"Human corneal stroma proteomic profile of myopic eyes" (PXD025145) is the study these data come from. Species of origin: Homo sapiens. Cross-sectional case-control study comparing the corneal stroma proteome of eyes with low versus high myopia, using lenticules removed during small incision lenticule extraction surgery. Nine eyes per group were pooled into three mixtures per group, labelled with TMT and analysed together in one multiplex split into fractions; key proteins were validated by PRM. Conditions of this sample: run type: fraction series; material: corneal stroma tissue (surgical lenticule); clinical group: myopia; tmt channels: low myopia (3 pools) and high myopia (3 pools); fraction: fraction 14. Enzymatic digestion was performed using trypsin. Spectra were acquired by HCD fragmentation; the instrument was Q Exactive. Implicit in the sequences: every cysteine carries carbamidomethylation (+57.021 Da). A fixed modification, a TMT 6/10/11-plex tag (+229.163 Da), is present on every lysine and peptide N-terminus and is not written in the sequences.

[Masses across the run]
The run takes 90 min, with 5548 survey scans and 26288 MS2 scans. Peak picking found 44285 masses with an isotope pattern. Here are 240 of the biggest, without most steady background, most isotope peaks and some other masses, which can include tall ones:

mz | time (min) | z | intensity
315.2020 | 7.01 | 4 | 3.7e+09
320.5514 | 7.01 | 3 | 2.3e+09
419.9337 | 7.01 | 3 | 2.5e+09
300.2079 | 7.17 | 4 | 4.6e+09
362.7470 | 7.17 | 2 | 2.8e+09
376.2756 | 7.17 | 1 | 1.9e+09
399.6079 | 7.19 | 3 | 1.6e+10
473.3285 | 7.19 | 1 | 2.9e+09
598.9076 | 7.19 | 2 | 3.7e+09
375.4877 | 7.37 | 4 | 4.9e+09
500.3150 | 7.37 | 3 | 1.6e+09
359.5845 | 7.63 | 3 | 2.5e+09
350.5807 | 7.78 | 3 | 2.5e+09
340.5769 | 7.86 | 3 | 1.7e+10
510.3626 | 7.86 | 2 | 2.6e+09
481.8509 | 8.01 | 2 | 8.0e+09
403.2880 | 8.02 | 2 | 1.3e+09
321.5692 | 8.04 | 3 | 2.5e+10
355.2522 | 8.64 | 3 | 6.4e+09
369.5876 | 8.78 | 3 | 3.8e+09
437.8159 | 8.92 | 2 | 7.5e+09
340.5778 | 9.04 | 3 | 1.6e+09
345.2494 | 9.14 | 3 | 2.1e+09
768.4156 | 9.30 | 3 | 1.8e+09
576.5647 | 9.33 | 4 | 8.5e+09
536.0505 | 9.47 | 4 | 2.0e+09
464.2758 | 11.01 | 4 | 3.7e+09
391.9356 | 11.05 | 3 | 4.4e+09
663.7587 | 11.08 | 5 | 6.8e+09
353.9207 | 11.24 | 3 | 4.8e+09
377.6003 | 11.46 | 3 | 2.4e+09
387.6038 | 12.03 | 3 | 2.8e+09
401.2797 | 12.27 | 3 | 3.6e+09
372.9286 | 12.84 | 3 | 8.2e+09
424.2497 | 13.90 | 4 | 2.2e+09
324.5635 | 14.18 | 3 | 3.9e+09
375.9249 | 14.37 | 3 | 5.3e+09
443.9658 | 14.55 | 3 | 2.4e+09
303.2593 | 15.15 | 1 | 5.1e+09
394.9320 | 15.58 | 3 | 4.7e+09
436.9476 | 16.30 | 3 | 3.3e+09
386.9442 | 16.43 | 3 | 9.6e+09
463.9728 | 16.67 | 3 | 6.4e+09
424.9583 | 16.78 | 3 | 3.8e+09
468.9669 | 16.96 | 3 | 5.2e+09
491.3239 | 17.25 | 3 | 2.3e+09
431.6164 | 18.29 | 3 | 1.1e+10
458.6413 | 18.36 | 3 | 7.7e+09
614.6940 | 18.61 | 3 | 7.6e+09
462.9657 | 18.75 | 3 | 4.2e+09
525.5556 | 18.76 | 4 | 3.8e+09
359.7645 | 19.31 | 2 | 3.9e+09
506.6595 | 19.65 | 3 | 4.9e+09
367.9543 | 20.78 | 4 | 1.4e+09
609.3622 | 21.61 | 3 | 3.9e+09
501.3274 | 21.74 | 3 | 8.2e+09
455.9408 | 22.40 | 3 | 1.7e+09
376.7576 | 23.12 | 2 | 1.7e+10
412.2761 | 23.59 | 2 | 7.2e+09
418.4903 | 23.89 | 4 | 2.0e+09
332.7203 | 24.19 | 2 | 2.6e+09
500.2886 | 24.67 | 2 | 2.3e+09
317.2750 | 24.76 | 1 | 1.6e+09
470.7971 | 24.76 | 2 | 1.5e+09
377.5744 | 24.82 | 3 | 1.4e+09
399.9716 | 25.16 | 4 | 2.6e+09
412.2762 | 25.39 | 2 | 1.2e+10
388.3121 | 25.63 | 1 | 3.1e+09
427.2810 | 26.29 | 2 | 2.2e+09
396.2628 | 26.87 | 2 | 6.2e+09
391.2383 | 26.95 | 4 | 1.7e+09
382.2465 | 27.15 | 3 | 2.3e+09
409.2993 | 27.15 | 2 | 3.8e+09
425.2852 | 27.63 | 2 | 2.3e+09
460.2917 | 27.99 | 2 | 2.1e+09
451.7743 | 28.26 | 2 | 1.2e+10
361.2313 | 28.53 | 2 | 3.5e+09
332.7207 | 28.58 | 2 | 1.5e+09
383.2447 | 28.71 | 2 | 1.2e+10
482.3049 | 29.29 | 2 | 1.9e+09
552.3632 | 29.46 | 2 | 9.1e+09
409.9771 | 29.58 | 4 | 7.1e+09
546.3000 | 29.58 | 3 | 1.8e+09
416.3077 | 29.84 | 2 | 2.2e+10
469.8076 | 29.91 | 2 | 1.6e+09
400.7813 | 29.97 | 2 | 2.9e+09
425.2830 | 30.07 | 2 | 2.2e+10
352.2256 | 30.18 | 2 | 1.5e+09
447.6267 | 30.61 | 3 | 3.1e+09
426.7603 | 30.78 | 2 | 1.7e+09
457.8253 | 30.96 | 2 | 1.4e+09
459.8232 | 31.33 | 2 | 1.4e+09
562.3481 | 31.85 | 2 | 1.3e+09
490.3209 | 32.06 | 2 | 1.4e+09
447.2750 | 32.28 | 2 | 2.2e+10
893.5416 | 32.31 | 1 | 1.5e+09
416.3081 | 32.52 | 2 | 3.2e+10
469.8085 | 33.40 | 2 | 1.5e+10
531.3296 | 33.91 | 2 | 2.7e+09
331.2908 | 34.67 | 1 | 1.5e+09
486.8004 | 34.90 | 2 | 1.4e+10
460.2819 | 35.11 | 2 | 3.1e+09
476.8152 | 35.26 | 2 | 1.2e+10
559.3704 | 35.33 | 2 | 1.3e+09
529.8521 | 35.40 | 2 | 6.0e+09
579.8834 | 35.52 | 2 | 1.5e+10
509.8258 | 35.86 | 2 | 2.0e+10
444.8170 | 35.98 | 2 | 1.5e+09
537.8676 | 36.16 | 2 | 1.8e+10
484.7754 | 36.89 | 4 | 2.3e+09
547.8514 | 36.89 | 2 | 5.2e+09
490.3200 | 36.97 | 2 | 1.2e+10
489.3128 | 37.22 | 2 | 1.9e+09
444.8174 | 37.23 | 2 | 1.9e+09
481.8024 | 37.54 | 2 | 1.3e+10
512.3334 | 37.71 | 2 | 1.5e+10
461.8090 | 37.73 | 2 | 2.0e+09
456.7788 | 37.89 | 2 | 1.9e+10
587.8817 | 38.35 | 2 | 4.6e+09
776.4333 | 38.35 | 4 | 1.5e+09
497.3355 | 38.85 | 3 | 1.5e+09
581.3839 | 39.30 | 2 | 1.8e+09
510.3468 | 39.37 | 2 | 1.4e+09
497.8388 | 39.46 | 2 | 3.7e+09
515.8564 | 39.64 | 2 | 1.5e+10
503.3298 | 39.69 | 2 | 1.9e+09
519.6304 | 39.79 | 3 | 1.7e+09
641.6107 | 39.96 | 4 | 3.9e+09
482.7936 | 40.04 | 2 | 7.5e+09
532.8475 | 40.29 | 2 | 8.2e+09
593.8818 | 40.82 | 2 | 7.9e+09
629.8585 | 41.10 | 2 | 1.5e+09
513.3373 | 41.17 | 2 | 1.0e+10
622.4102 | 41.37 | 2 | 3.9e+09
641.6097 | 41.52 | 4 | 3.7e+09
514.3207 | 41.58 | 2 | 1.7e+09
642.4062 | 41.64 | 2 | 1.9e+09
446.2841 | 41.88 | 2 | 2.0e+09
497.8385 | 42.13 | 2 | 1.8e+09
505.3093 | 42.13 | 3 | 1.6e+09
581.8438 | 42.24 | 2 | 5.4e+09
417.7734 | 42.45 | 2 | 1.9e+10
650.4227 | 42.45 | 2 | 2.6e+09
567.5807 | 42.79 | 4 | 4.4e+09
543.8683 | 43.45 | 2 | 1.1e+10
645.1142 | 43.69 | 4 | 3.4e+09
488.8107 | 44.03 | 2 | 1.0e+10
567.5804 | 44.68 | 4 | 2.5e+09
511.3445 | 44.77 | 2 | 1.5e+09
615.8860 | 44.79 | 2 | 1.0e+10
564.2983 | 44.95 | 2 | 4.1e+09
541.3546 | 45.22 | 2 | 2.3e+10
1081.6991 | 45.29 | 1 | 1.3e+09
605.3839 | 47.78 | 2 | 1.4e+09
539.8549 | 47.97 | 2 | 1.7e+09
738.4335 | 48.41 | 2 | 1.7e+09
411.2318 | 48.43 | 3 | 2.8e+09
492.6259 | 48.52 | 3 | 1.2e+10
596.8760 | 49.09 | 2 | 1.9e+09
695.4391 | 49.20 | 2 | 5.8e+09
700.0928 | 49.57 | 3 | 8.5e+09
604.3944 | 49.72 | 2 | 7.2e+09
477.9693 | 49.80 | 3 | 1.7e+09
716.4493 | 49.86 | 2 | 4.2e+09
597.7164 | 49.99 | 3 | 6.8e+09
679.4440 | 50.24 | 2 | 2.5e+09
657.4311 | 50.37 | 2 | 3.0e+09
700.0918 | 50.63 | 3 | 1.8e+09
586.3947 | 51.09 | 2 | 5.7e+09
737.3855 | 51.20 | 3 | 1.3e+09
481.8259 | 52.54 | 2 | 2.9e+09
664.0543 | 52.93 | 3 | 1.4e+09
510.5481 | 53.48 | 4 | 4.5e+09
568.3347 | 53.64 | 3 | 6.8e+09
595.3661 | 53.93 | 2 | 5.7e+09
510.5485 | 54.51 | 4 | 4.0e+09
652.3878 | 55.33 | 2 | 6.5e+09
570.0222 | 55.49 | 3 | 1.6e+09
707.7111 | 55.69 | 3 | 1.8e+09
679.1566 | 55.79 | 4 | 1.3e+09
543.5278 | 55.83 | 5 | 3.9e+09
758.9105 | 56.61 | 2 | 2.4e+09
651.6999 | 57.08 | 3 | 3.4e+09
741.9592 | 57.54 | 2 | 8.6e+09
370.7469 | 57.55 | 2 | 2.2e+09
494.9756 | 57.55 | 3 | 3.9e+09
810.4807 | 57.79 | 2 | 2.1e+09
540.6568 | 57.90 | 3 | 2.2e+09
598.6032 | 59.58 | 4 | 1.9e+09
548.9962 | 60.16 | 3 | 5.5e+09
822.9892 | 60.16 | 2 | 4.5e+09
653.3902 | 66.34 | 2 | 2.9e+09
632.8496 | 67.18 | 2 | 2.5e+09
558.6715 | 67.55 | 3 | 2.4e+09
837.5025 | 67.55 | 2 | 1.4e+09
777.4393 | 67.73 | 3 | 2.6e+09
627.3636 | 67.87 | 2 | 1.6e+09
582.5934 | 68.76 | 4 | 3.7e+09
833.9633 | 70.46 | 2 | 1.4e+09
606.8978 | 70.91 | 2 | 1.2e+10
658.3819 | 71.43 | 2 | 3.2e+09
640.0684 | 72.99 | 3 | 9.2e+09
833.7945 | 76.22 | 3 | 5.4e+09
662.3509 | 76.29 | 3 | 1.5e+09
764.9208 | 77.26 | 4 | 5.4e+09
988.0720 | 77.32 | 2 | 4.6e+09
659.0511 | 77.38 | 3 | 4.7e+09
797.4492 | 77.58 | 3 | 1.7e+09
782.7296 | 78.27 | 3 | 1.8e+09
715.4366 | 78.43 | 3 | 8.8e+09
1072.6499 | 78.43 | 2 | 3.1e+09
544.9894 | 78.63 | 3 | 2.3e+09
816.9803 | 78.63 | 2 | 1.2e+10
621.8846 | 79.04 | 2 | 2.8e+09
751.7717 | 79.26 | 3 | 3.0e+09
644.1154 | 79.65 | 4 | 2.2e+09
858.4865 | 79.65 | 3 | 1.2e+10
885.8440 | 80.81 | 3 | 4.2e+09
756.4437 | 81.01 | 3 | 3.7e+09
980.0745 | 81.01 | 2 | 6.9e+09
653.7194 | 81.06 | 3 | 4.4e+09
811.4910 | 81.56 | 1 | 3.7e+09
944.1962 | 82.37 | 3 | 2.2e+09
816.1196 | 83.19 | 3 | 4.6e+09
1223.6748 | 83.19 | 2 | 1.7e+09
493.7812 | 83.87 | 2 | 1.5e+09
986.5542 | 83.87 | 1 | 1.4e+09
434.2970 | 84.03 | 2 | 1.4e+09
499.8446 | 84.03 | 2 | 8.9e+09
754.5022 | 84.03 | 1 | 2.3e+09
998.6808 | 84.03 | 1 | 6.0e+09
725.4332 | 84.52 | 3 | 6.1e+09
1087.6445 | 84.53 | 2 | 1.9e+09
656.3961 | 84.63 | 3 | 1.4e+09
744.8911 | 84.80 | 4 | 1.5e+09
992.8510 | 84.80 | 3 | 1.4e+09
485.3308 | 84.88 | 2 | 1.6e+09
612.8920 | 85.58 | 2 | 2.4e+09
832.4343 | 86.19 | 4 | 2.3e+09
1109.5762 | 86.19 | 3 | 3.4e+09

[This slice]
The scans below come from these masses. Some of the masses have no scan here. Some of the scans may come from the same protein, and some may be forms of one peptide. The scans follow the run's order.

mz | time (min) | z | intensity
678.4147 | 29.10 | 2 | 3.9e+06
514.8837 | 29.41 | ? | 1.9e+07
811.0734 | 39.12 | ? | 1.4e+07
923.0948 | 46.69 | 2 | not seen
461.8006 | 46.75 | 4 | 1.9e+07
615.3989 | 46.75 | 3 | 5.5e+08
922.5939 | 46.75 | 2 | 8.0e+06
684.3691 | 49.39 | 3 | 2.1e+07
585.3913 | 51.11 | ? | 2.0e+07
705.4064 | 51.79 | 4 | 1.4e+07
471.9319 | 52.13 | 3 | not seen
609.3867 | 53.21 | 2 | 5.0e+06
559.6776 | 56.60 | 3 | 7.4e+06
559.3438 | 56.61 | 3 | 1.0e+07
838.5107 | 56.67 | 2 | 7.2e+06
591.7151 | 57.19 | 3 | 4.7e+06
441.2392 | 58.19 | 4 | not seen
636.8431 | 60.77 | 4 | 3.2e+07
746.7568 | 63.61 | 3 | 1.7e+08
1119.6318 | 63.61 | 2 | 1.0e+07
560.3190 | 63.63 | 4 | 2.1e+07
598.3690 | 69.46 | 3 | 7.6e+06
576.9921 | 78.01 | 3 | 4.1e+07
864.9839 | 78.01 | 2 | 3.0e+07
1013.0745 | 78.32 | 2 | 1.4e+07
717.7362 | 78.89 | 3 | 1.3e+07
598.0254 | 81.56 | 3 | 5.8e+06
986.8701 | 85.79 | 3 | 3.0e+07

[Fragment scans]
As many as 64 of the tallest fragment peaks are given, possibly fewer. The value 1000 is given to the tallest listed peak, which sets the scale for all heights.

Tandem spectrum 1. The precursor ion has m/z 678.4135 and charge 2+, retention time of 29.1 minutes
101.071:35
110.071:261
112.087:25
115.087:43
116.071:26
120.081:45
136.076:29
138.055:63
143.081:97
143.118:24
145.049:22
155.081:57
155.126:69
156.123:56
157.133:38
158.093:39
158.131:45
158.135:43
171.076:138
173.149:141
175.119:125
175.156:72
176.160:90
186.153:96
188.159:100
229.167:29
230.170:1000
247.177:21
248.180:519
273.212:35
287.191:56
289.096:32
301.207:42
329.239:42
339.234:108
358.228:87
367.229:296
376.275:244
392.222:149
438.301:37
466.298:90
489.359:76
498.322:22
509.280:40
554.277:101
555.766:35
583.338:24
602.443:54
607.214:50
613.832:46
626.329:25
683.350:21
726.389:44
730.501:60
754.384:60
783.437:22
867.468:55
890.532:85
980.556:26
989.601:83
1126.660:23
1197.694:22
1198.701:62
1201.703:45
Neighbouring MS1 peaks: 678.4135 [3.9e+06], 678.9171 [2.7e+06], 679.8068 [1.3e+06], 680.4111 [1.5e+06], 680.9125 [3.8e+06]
Peak assignments: 376.275 = y_1+, 489.359 = y_2+, 602.443 = y_3+, 730.501 = y_5+, 890.532 = y_6+, 989.601 = y_7+, 367.229 = b_1+, 466.298 = b_2+, 626.329 = b_3+, 683.350 = b_4+, 754.384 = b_5+, 867.468 = b_6+, 980.556 = b_7+, 339.234 = a_1+, 438.301 = a_2+, 726.389 = a_5+, 289.096 = int(CGA), 110.071 = imm(H), 230.170 = cleaved tag
Suggested sequence: HVCGALLK
Estimated confidence: firm

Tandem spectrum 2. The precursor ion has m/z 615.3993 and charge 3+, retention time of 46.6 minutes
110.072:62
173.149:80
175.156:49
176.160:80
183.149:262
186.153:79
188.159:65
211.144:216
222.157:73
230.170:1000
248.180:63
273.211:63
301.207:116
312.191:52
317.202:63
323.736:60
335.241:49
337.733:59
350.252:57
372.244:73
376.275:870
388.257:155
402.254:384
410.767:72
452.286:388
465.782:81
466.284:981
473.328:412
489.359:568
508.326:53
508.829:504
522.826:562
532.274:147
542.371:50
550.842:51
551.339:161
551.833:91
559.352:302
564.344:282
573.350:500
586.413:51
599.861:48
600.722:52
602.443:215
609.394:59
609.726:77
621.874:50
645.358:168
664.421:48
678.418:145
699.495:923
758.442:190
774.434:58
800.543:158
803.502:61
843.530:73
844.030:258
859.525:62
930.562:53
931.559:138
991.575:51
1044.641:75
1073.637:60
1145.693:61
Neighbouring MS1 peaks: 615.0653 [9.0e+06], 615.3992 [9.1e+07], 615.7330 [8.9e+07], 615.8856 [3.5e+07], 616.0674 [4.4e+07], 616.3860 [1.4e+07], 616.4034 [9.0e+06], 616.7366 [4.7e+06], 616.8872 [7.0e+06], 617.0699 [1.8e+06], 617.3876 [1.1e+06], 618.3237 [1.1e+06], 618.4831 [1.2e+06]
Peak assignments: 376.275 = y_1+, 489.359 = y_2+, 602.443 = y_3+, 699.495 = y_4+, 350.252 = y_4++, 800.543 = y_5+, 317.202 = b_1+, 337.733 = b_2++, 803.502 = b_3+, 402.254 = b_3++, 931.559 = b_4+, 466.284 = b_4++, 1044.641 = b_5+, 522.826 = b_5++, 1145.693 = b_6+, 573.350 = b_6++, 621.874 = b_7++, 678.418 = b_8++, 564.344 = b_6-H2O++, 609.394 = precursor-H2O+++, 609.726 = precursor-NH3+++, 183.149 = int(PL-CO), 211.144 = int(PL), 312.191 = int(LTP), 230.170 = cleaved tag
Suggested sequence: SKEQLTPLIK
Estimated confidence: firm

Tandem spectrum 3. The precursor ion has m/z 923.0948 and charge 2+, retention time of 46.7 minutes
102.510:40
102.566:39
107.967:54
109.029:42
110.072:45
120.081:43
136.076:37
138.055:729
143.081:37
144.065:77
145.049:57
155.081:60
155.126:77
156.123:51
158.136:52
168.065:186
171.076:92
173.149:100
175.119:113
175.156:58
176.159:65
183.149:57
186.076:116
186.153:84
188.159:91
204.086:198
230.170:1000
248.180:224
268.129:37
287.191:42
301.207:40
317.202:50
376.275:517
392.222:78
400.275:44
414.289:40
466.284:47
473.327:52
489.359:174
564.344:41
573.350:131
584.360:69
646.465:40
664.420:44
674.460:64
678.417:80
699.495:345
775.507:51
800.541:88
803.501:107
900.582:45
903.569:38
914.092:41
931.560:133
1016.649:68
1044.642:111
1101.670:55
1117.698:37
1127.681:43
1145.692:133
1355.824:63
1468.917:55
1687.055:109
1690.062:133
Peak assignments: 376.275 = y_1+, 489.359 = y_2+, 699.495 = y_4+, 800.541 = y_5+, 317.202 = b_1+, 674.460 = b_2+, 803.501 = b_3+, 931.560 = b_4+, 1044.642 = b_5+, 1145.692 = b_6+, 573.350 = b_6++, 1355.824 = b_8+, 678.417 = b_8++, 1468.917 = b_9+, 1127.681 = b_6-H2O+, 564.344 = b_6-H2O++, 646.465 = a_2+, 775.507 = a_3+, 903.569 = a_4+, 1016.649 = a_5+, 1117.698 = a_6+, 230.170 = cleaved tag
Suggested sequence: SKEQLTPLIK selected as M+1
Estimated confidence: firm

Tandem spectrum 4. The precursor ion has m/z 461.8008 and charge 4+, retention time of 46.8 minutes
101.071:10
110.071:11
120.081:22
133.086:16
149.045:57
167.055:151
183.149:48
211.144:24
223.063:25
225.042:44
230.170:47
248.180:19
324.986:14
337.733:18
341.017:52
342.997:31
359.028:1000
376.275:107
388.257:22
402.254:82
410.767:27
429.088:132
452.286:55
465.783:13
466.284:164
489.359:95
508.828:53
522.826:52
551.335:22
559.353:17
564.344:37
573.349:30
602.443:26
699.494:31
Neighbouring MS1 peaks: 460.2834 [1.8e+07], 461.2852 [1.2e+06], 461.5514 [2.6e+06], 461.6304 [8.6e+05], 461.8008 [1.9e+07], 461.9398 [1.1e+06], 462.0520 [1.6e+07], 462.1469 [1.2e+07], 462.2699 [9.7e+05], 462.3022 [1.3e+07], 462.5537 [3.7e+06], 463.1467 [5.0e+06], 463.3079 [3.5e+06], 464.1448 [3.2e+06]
The same neutral mass as scan 2, at another charge and at about the same time. Recurring here: that scan's b_3++, b_4++, b_5++, b_6++, y_1+, y_2+, y_3+ and y_4+.
Peak assignments: 376.275 = y_1+, 489.359 = y_2+, 602.443 = y_3+, 699.494 = y_4+, 337.733 = b_2++, 402.254 = b_3++, 466.284 = b_4++, 522.826 = b_5++, 573.349 = b_6++, 564.344 = b_6-H2O++, 101.071 = imm(Q), 230.170 = cleaved tag
Suggested sequence: SKEQLTPLIK
Estimated confidence: firm

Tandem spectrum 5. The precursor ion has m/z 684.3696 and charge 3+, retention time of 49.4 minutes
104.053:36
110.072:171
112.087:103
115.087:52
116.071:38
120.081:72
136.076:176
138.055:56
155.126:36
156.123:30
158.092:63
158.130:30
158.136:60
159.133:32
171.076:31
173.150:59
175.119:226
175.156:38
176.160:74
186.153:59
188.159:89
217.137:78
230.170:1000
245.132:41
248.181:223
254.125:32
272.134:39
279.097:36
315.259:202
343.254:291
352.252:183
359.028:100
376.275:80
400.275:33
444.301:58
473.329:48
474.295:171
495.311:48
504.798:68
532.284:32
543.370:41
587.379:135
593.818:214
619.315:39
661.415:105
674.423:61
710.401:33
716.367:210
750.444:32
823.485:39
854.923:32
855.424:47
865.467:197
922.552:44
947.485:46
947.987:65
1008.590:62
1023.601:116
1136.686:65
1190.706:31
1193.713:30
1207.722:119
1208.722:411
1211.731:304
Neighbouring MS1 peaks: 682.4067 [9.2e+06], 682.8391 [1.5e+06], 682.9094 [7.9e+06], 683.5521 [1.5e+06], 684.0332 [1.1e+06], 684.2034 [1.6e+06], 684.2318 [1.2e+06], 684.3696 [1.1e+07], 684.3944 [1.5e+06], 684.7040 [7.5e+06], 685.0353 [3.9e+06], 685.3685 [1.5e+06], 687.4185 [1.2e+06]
Peak assignments: 175.119 = y_1+, 532.284 = y_5+, 619.315 = y_6+, 716.367 = y_7+, 854.923 = y_15++, 343.254 = b_1+, 474.295 = b_2+, 587.379 = b_3+, 750.444 = b_4+, 158.092 = y_1-NH3+, 272.134 = y_2-NH3+, 315.259 = a_1+, 104.053 = imm(M), 112.087 = imm(R-NH3), 136.076 = imm(Y), 230.170 = cleaved tag, 855.424 = y_15++ M+1
Suggested sequence: LMIYEVSNRPSGVSNR
Estimated confidence: firm

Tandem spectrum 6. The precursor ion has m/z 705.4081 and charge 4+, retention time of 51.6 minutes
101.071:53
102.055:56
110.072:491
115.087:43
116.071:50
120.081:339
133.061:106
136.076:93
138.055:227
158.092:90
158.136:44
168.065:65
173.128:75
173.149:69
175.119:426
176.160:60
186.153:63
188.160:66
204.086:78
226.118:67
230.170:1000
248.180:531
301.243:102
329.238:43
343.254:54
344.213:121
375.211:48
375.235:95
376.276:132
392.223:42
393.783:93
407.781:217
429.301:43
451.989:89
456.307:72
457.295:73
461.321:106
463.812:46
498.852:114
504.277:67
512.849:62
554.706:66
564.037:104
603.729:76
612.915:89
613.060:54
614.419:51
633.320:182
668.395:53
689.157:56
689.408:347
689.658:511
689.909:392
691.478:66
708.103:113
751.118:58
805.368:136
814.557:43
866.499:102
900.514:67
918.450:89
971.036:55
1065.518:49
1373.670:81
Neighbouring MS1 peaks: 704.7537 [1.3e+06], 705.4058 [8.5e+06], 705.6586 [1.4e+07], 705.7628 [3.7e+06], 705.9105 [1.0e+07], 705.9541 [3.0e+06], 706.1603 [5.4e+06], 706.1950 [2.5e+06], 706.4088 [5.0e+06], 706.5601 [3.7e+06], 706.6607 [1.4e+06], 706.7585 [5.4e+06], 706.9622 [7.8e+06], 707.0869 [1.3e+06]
Peak assignments: 175.119 = y_1+, 375.235 = y_3+, 504.277 = y_4+, 633.320 = y_5+, 805.368 = y_7+, 918.450 = y_8+, 1065.518 = y_9+, 344.213 = b_1+, 457.295 = b_2+, 814.557 = b_3+, 407.781 = b_3++, 456.307 = b_4++, 512.849 = b_5++, 691.478 = b_6++, 461.321 = b_6+++, 158.092 = y_1-NH3+, 1373.670 = y_12-CH4SO+, 429.301 = a_2+, 689.408 = precursor-CH4SO++++, 101.071 = imm(Q), 102.055 = imm(E), 120.081 = imm(F), 230.170 = cleaved tag, 689.658 = precursor-CH4SO++++ M+1, 689.909 = precursor-CH4SO++++ M+2
Suggested sequence: NLKPIKPM(+15.99)QFLGDEETVR
Estimated confidence: firm

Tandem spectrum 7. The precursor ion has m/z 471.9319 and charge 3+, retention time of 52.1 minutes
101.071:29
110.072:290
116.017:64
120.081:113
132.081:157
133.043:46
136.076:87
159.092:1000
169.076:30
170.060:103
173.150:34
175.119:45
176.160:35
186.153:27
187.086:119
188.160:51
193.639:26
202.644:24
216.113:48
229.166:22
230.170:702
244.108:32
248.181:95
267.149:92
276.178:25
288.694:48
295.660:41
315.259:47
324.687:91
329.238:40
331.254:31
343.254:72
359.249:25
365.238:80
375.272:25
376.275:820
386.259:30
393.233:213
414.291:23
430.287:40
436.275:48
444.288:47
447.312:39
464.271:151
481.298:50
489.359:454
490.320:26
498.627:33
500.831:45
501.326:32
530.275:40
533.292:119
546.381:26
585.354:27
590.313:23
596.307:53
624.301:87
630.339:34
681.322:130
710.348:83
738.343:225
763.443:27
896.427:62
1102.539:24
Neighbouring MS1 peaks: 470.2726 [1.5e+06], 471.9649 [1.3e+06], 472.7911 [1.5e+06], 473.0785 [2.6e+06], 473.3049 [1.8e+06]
Peak assignments: 376.275 = y_1+, 489.359 = y_2+, 393.233 = b_1+, 464.271 = b_2+, 624.301 = b_3+, 681.322 = b_4+, 738.343 = b_5+, 359.249 = y_1-NH3+, 365.238 = a_1+, 436.275 = a_2+, 596.307 = a_3+, 710.348 = a_5+, 216.113 = int(GW-CO), 244.108 = int(GW), 133.043 = imm(C(cam)), 136.076 = imm(Y), 159.092 = imm(W), 230.170 = cleaved tag
Suggested sequence: YACGGWLK selected as M+1
Estimated confidence: firm

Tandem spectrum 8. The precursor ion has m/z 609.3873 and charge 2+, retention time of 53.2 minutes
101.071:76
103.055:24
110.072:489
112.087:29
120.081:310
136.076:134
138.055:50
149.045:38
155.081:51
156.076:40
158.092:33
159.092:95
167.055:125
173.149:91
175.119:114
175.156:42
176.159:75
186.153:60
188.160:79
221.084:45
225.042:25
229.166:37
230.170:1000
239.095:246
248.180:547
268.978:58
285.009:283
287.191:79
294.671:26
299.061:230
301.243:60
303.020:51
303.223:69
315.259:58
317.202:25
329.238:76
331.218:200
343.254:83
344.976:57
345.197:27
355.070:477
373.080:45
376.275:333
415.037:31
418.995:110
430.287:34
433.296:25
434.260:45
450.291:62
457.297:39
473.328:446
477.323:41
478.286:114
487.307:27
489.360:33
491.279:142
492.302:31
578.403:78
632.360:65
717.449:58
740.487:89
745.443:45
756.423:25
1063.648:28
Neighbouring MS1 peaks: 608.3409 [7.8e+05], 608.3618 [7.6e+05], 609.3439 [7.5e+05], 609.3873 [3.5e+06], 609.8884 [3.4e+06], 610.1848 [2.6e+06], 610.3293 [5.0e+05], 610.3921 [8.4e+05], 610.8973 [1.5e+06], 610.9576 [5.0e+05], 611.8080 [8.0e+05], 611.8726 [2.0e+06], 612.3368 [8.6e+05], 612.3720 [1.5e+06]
Peak assignments: 376.275 = y_1+, 473.328 = y_2+, 740.487 = y_5+, 331.218 = b_1+, 478.286 = b_2+, 632.360 = b_4+, 745.443 = b_5+, 303.223 = a_1+, 450.291 = a_2+, 717.449 = a_5+, 120.081 = imm(F), 230.170 = cleaved tag
Suggested sequence: TFPGIPK
Estimated confidence: good

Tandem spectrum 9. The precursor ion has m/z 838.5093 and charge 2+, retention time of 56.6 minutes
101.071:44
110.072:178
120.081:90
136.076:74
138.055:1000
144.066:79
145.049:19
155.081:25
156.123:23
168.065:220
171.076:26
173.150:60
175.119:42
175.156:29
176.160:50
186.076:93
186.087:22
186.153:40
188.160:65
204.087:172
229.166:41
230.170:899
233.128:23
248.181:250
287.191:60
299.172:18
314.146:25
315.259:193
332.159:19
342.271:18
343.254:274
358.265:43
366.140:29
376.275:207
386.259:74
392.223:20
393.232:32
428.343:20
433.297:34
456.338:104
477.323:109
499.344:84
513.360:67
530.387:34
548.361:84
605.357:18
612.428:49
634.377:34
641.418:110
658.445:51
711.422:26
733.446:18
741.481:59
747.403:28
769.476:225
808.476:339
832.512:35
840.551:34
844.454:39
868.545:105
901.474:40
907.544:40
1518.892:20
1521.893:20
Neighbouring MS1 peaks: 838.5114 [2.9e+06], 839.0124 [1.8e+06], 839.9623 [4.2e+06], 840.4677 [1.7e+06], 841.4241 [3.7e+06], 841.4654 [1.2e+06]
Peak assignments: 376.275 = y_1+, 477.323 = y_2+, 548.361 = y_3+, 711.422 = y_4+, 808.476 = y_5+, 907.544 = y_6+, 343.254 = b_1+, 456.338 = b_2+, 513.360 = b_3+, 641.418 = b_4+, 769.476 = b_5+, 868.545 = b_6+, 358.265 = y_1-H2O+, 315.259 = a_1+, 428.343 = a_2+, 741.481 = a_5+, 840.551 = a_6+, 299.172 = int(LGQ), 314.146 = int(GQQ), 332.159 = int(PYA), 101.071 = imm(Q), 136.076 = imm(Y), 230.170 = cleaved tag
Suggested sequence: ILGQQVPYATK
Estimated confidence: firm

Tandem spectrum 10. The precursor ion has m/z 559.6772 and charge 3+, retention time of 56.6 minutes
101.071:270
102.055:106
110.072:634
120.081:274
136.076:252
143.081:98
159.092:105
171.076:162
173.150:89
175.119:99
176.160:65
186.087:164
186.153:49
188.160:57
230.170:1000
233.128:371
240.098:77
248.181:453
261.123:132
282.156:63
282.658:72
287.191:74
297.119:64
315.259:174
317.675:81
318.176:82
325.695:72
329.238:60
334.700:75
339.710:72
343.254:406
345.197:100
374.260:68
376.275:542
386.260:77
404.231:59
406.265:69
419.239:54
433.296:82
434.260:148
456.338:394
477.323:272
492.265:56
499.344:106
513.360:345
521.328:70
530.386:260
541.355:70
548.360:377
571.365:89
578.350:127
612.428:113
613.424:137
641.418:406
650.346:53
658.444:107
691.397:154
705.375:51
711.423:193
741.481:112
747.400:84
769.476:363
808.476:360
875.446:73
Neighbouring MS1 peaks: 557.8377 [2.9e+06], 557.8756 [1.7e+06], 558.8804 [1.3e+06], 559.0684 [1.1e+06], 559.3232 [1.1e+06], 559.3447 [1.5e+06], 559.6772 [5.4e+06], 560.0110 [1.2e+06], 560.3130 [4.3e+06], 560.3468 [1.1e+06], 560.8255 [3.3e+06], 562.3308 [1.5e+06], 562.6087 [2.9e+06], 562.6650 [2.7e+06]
Peak assignments: 376.275 = y_1+, 477.323 = y_2+, 548.360 = y_3+, 711.423 = y_4+, 808.476 = y_5+, 343.254 = b_1+, 456.338 = b_2+, 513.360 = b_3+, 641.418 = b_4+, 769.476 = b_5+, 315.259 = a_1+, 613.424 = a_4+, 741.481 = a_5+, 101.071 = imm(Q), 136.076 = imm(Y), 230.170 = cleaved tag
Suggested sequence: ILGQQVPYATK selected as M+1
Estimated confidence: firm

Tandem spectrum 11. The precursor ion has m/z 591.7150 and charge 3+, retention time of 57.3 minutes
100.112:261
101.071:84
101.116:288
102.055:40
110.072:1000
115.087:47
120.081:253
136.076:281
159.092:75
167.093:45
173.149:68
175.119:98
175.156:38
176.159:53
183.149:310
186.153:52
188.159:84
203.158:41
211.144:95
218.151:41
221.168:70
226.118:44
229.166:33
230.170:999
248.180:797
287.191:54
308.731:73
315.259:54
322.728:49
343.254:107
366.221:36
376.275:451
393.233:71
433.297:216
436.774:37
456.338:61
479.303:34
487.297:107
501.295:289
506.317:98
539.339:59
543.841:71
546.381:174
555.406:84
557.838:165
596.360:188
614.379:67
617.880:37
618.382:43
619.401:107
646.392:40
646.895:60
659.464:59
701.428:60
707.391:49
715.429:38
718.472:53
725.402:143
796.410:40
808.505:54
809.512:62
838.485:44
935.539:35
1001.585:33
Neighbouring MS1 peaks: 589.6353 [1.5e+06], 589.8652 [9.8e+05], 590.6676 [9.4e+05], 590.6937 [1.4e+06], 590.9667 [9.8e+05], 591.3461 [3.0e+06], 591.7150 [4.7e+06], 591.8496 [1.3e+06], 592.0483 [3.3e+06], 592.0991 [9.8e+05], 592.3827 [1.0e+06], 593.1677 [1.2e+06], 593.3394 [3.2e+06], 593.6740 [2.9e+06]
Peak assignments: 376.275 = y_1+, 433.297 = y_2+, 546.381 = y_3+, 659.464 = y_4+, 287.191 = b_1+, 322.728 = b_2++, 436.774 = b_4++, 1001.585 = b_5+, 501.295 = b_5++, 557.838 = b_6++, 614.379 = b_7++, 102.055 = imm(E), 230.170 = cleaved tag
Suggested sequence: GKPMELIIGK
Estimated confidence: firm

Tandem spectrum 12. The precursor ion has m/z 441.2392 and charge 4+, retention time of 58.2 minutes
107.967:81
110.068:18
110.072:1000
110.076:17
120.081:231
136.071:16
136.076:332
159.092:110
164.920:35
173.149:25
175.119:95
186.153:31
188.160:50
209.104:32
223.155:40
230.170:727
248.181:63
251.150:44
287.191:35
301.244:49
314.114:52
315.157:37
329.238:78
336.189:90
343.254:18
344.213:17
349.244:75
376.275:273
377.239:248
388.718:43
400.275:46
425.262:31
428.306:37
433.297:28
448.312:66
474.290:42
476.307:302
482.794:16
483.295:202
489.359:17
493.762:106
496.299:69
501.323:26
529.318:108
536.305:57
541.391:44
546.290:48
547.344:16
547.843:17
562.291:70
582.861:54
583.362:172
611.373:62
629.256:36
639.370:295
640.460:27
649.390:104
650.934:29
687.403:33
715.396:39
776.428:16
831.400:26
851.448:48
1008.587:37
Peak assignments: 376.275 = y_1+, 536.305 = y_2+, 649.390 = y_3+, 493.762 = y_6++, 562.291 = y_7++, 377.239 = b_1+, 476.307 = b_2+, 639.370 = b_3+, 776.428 = b_4+, 388.718 = b_4++, 349.244 = a_1+, 448.312 = a_2+, 611.373 = a_3+, 223.155 = int(HL-CO), 251.150 = int(HL), 110.072 = imm(H), 120.081 = imm(F), 136.076 = imm(Y), 230.170 = cleaved tag
Suggested sequence: FVYHLSDLCK with a sodium ion in place of a proton (+21.982 Da); the site is not settled
Estimated confidence: good

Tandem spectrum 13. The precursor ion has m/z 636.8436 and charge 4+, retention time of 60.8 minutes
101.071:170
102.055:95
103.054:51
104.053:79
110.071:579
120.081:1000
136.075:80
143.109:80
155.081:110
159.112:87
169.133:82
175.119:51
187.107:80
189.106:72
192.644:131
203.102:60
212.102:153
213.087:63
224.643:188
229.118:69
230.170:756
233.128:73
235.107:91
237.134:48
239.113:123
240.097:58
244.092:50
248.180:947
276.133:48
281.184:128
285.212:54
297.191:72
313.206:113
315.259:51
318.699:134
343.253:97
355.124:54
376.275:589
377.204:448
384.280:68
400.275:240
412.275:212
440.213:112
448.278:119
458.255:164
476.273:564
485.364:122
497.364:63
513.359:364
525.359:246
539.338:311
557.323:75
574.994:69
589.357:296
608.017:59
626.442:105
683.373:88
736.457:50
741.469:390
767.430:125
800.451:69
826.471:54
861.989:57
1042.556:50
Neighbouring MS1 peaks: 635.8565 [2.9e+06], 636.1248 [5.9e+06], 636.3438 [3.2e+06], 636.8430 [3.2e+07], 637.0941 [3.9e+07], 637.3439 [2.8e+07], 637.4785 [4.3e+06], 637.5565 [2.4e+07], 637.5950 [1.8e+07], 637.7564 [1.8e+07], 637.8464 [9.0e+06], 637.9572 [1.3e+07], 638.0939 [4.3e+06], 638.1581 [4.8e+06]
Peak assignments: 376.275 = y_1+, 539.338 = y_2+, 318.699 = y_3++, 767.430 = y_4+, 1042.556 = y_6+, 377.204 = b_1+, 476.273 = b_2+, 589.357 = b_3+, 800.451 = b_6+, 683.373 = b_11++, 412.275 = b_2-CH4SO+, 525.359 = b_3-CH4SO+, 736.457 = b_6-CH4SO+, 448.278 = a_2+, 155.081 = int(PG), 212.102 = int(PGG), 229.118 = int(ID), 237.134 = int(VH), 239.113 = int(HT), 276.133 = int(FQ), 440.213 = int(PGGID), 101.071 = imm(Q), 104.053 = imm(M), 110.071 = imm(H), 120.081 = imm(F), 136.075 = imm(Y), 230.170 = cleaved tag
Suggested sequence: M(+15.99)VIPGGIDVHTHFQMPYK
Estimated confidence: firm

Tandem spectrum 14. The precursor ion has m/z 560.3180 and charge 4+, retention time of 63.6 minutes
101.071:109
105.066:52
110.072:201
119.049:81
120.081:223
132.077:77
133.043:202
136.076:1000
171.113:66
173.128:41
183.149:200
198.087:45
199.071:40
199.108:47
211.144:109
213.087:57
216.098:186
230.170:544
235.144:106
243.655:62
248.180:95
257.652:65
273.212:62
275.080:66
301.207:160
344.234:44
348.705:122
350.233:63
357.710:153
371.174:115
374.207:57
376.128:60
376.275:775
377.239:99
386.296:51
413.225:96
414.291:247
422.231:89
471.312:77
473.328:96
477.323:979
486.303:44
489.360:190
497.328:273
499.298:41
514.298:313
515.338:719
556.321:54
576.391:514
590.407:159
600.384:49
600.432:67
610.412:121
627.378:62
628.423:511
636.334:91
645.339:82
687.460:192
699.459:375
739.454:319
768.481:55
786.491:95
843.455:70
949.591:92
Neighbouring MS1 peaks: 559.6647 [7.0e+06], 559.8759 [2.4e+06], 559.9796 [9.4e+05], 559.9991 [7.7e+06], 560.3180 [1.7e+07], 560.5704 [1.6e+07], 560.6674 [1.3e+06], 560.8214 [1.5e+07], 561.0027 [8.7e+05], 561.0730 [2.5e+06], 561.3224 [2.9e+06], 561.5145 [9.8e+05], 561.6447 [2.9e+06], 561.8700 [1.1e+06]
Peak assignments: 376.275 = y_1+, 477.323 = y_2+, 576.391 = y_3+, 739.454 = y_4+, 949.591 = y_6+, 301.207 = b_1+, 414.291 = b_2+, 515.338 = b_3+, 628.423 = b_4+, 699.459 = b_5+, 786.491 = b_6+, 497.328 = b_3-H2O+, 610.412 = b_4-H2O+, 768.481 = b_6-H2O+, 273.212 = a_1+, 386.296 = a_2+, 600.432 = a_4+, 183.149 = int(PL-CO), 198.087 = int(SQ-H2O), 211.144 = int(PL), 216.098 = int(SQ), 275.080 = int(NC), 371.174 = int(CPL), 374.207 = int(PLY), 376.128 = int(TNC), 101.071 = imm(Q), 133.043 = imm(C(cam)), 136.076 = imm(Y), 230.170 = cleaved tag
Suggested sequence: AITIASQTNCPLYVTK
Estimated confidence: firm

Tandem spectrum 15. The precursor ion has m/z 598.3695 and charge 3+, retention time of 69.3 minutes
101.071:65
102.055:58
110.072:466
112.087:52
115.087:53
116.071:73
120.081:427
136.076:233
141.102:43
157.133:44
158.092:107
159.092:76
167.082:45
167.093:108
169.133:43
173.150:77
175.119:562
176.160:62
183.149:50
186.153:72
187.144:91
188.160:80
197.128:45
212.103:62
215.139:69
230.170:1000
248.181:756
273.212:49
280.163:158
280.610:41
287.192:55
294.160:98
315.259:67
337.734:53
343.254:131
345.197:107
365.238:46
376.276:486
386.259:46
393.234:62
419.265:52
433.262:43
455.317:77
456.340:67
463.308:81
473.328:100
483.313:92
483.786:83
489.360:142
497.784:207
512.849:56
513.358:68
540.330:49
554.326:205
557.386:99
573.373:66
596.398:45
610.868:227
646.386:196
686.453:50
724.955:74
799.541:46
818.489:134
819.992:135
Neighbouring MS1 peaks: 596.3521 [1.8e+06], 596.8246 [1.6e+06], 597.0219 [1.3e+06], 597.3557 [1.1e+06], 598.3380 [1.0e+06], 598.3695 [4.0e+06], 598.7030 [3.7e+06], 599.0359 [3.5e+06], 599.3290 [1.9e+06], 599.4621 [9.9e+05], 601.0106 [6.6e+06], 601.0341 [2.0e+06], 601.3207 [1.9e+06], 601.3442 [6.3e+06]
Peak assignments: 175.119 = y_1+, 573.373 = y_5+, 287.192 = y_5++, 686.453 = y_6+, 799.541 = y_7+, 724.955 = y_10++, 345.197 = b_1+, 433.262 = b_3++, 497.784 = b_4++, 554.326 = b_5++, 610.868 = b_6++, 646.386 = b_7++, 158.092 = y_1-NH3+, 102.055 = imm(E), 112.087 = imm(R-NH3), 136.076 = imm(Y), 230.170 = cleaved tag
Suggested sequence: DKYELLALTIR
Estimated confidence: firm

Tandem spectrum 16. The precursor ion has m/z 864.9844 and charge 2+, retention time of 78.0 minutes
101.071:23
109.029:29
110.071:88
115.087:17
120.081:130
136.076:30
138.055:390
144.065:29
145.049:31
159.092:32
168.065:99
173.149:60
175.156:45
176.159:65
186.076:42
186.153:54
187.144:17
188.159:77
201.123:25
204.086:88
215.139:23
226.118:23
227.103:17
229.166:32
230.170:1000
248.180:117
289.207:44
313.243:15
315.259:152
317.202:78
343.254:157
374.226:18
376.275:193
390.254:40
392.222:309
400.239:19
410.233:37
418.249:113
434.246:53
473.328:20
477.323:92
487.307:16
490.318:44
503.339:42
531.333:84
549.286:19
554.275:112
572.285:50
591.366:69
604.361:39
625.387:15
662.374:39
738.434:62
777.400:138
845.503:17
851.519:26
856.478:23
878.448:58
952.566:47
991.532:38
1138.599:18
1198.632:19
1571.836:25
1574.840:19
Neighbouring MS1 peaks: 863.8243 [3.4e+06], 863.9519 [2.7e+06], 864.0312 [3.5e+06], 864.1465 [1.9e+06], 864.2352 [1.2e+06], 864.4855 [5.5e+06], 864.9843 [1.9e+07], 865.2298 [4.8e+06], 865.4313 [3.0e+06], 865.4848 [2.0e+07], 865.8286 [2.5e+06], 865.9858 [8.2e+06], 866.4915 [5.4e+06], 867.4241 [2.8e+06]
Peak assignments: 376.275 = y_1+, 477.323 = y_2+, 591.366 = y_3+, 738.434 = y_4+, 851.519 = y_5+, 952.566 = y_6+, 1198.632 = y_8+, 317.202 = b_1+, 418.249 = b_2+, 531.333 = b_3+, 662.374 = b_4+, 777.400 = b_5+, 878.448 = b_6+, 991.532 = b_7+, 1138.599 = b_8+, 400.239 = b_2-H2O+, 289.207 = a_1+, 390.254 = a_2+, 503.339 = a_3+, 856.478 = precursor-NH3++, 120.081 = imm(F), 230.170 = cleaved tag
Suggested sequence: STLMDTLFNTK
Estimated confidence: firm

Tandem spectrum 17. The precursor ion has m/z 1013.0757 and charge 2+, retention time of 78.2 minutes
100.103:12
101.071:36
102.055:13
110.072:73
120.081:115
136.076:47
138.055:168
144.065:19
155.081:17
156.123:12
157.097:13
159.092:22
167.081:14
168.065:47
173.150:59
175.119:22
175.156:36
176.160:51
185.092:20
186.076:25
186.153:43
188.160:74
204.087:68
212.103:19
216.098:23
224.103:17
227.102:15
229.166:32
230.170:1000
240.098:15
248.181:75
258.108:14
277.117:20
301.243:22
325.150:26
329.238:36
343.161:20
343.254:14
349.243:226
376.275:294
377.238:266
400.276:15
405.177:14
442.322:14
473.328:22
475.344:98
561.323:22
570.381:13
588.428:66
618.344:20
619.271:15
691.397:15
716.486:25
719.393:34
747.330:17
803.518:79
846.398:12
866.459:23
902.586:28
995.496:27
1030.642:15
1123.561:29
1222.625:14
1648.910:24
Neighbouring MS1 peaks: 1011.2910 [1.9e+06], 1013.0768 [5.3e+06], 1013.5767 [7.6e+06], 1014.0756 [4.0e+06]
Peak assignments: 376.275 = y_1+, 475.344 = y_2+, 588.428 = y_3+, 716.486 = y_4+, 803.518 = y_5+, 902.586 = y_6+, 1030.642 = y_7+, 1648.910 = y_13+, 377.238 = b_1+, 561.323 = b_3+, 618.344 = b_4+, 719.393 = b_5+, 866.459 = b_6+, 995.496 = b_7+, 1123.561 = b_8+, 1222.625 = b_9+, 349.243 = a_1+, 691.397 = a_5+, 343.161 = int(PSGT), 405.177 = int(FEQ), 619.271 = int(PSGTFE), 101.071 = imm(Q), 102.055 = imm(E), 120.081 = imm(F), 230.170 = cleaved tag
Suggested sequence: FPSGTFEQVSQLVK
Estimated confidence: firm

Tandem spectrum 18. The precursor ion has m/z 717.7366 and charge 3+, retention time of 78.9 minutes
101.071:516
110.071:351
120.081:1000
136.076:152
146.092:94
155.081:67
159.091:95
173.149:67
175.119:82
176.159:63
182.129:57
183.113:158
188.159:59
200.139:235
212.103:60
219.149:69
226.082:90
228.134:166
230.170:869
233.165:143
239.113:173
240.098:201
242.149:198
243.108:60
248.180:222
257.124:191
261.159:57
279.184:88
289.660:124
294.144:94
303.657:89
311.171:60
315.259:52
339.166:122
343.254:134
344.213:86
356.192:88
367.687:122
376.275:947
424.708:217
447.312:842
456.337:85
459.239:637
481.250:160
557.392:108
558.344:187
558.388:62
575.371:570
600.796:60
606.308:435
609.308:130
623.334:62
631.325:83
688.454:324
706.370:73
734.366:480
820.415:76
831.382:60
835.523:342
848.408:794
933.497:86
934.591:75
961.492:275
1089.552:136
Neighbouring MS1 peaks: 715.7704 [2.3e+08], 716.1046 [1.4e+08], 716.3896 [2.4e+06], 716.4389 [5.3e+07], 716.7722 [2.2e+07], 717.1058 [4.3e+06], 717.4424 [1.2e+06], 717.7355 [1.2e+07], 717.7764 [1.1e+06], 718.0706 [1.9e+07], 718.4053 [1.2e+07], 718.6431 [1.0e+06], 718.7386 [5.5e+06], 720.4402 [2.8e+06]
Peak assignments: 376.275 = y_1+, 447.312 = y_2+, 575.371 = y_3+, 688.454 = y_4+, 835.523 = y_5+, 934.591 = y_6+, 344.213 = b_1+, 459.239 = b_2+, 606.308 = b_3+, 734.366 = b_4+, 848.408 = b_5+, 961.492 = b_6+, 1089.552 = b_7+, 558.344 = y_3-NH3+, 831.382 = b_5-NH3+, 706.370 = a_4+, 820.415 = a_5+, 933.497 = a_6+, 200.139 = int(NL-CO), 228.134 = int(NL), 233.165 = int(FL-CO), 242.149 = int(LQ), 243.108 = int(QN), 257.124 = int(QQ), 261.159 = int(FL), 356.192 = int(QNL), 101.071 = imm(Q), 120.081 = imm(F), 230.170 = cleaved tag
Suggested sequence: NDFQNLQQVFLQAK
Estimated confidence: firm

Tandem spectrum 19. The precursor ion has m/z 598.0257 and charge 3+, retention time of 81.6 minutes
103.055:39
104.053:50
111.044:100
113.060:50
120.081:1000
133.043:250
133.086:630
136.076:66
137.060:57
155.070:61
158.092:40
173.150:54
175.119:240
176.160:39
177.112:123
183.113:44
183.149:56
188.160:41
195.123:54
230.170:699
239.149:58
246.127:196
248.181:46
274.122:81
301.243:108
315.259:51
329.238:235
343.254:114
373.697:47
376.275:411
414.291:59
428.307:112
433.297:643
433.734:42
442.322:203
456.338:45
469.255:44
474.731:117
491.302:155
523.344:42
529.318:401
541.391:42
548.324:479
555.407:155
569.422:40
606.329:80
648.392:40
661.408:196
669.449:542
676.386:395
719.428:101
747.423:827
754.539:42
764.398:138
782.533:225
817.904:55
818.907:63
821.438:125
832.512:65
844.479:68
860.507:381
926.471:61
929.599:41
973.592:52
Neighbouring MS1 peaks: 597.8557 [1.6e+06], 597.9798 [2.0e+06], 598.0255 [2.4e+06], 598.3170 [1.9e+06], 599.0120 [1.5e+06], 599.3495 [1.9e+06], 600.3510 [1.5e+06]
Peak assignments: 376.275 = y_1+, 491.302 = y_2+, 606.329 = y_3+, 764.398 = y_5+, 329.238 = b_1+, 442.322 = b_2+, 555.407 = b_3+, 669.449 = b_4+, 782.533 = b_5+, 929.599 = b_6+, 373.697 = y_5-H2O++, 301.243 = a_1+, 754.539 = a_5+, 120.081 = imm(F), 230.170 = cleaved tag
Suggested sequence: VLINLFVGTDDK
Estimated confidence: firm

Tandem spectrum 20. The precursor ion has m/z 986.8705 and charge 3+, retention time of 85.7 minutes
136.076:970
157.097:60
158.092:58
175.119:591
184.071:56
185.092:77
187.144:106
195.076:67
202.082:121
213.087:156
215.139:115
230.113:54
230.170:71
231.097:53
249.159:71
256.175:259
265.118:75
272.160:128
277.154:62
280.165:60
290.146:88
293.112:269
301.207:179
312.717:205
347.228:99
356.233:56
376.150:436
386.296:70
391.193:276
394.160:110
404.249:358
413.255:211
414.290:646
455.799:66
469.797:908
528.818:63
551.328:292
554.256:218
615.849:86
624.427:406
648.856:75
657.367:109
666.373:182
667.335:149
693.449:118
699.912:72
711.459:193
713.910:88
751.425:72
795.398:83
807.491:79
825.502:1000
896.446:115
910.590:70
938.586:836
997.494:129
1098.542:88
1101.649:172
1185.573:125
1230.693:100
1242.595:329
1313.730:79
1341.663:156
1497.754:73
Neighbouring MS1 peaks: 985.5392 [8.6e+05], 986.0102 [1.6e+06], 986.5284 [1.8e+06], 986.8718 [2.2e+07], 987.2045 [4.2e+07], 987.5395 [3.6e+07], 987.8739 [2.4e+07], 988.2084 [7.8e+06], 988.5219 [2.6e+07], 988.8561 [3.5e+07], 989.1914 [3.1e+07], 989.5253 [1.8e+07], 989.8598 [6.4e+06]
Peak assignments: -
Suggested sequence: none found

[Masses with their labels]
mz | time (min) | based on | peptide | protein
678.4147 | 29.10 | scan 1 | HVCGALLK | AFM
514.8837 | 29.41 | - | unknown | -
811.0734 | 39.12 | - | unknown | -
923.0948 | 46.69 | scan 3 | SKEQLTPLIK selected as M+1 | APOA2
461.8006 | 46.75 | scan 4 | SKEQLTPLIK | APOA2
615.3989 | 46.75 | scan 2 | SKEQLTPLIK | APOA2
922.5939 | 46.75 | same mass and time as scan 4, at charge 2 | SKEQLTPLIK | APOA2
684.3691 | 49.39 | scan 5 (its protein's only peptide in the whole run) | LMIYEVSNRPSGVSNR | IGLV2-14 (rests on one peptide)
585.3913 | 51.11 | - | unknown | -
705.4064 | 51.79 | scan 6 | NLKPIKPM(+15.99)QFLGDEETVR | PGAM1
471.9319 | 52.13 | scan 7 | YACGGWLK selected as M+1 | MME (or a close relative)
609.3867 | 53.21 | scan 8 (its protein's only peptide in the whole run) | TFPGIPK | MMP3 (rests on one peptide)
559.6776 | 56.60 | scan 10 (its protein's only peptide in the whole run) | ILGQQVPYATK selected as M+1 | CHI3L1 (rests on one peptide)
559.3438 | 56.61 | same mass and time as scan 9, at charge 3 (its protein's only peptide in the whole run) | ILGQQVPYATK | CHI3L1 (rests on one peptide)
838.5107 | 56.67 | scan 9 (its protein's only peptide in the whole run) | ILGQQVPYATK | CHI3L1 (rests on one peptide)
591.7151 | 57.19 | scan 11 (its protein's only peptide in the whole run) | GKPMELIIGK | AIP (rests on one peptide)
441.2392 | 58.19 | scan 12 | FVYHLSDLCK and a sodium ion in place of a proton (+21.982 Da), position not fixed by the fragments | JCHAIN
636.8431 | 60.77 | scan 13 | M(+15.99)VIPGGIDVHTHFQMPYK | DPYSL3
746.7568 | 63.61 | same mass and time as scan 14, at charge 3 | AITIASQTNCPLYVTK | DPYSL3
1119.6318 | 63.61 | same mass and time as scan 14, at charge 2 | AITIASQTNCPLYVTK | DPYSL3
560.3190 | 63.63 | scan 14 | AITIASQTNCPLYVTK | DPYSL3
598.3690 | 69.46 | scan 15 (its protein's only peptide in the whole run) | DKYELLALTIR | FIBIN (rests on one peptide)
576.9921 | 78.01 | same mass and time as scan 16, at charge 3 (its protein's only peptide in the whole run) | STLMDTLFNTK | SEPTIN11 (or a close relative) (rests on one peptide)
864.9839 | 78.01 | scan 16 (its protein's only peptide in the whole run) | STLMDTLFNTK | SEPTIN11 (or a close relative) (rests on one peptide)
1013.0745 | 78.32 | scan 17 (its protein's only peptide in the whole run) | FPSGTFEQVSQLVK | GC (rests on one peptide)
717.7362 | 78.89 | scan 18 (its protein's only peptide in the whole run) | NDFQNLQQVFLQAK | COLEC12 (rests on one peptide)
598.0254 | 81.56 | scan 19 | VLINLFVGTDDK | MME
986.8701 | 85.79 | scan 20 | unknown | -

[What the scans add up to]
- Scans 7 and 19: 2 peptides of Neprilysin (MME, P08473). These scans cover residues 86-93 and 199-210 of its 750 residues. 1 of the peptides could also come from a close relative.
- Scans 13 and 14: 2 peptides of Dihydropyrimidinase-related protein 3 (DPYSL3, Q14195). These scans cover residues 64-81 and 239-254 of its 570 residues.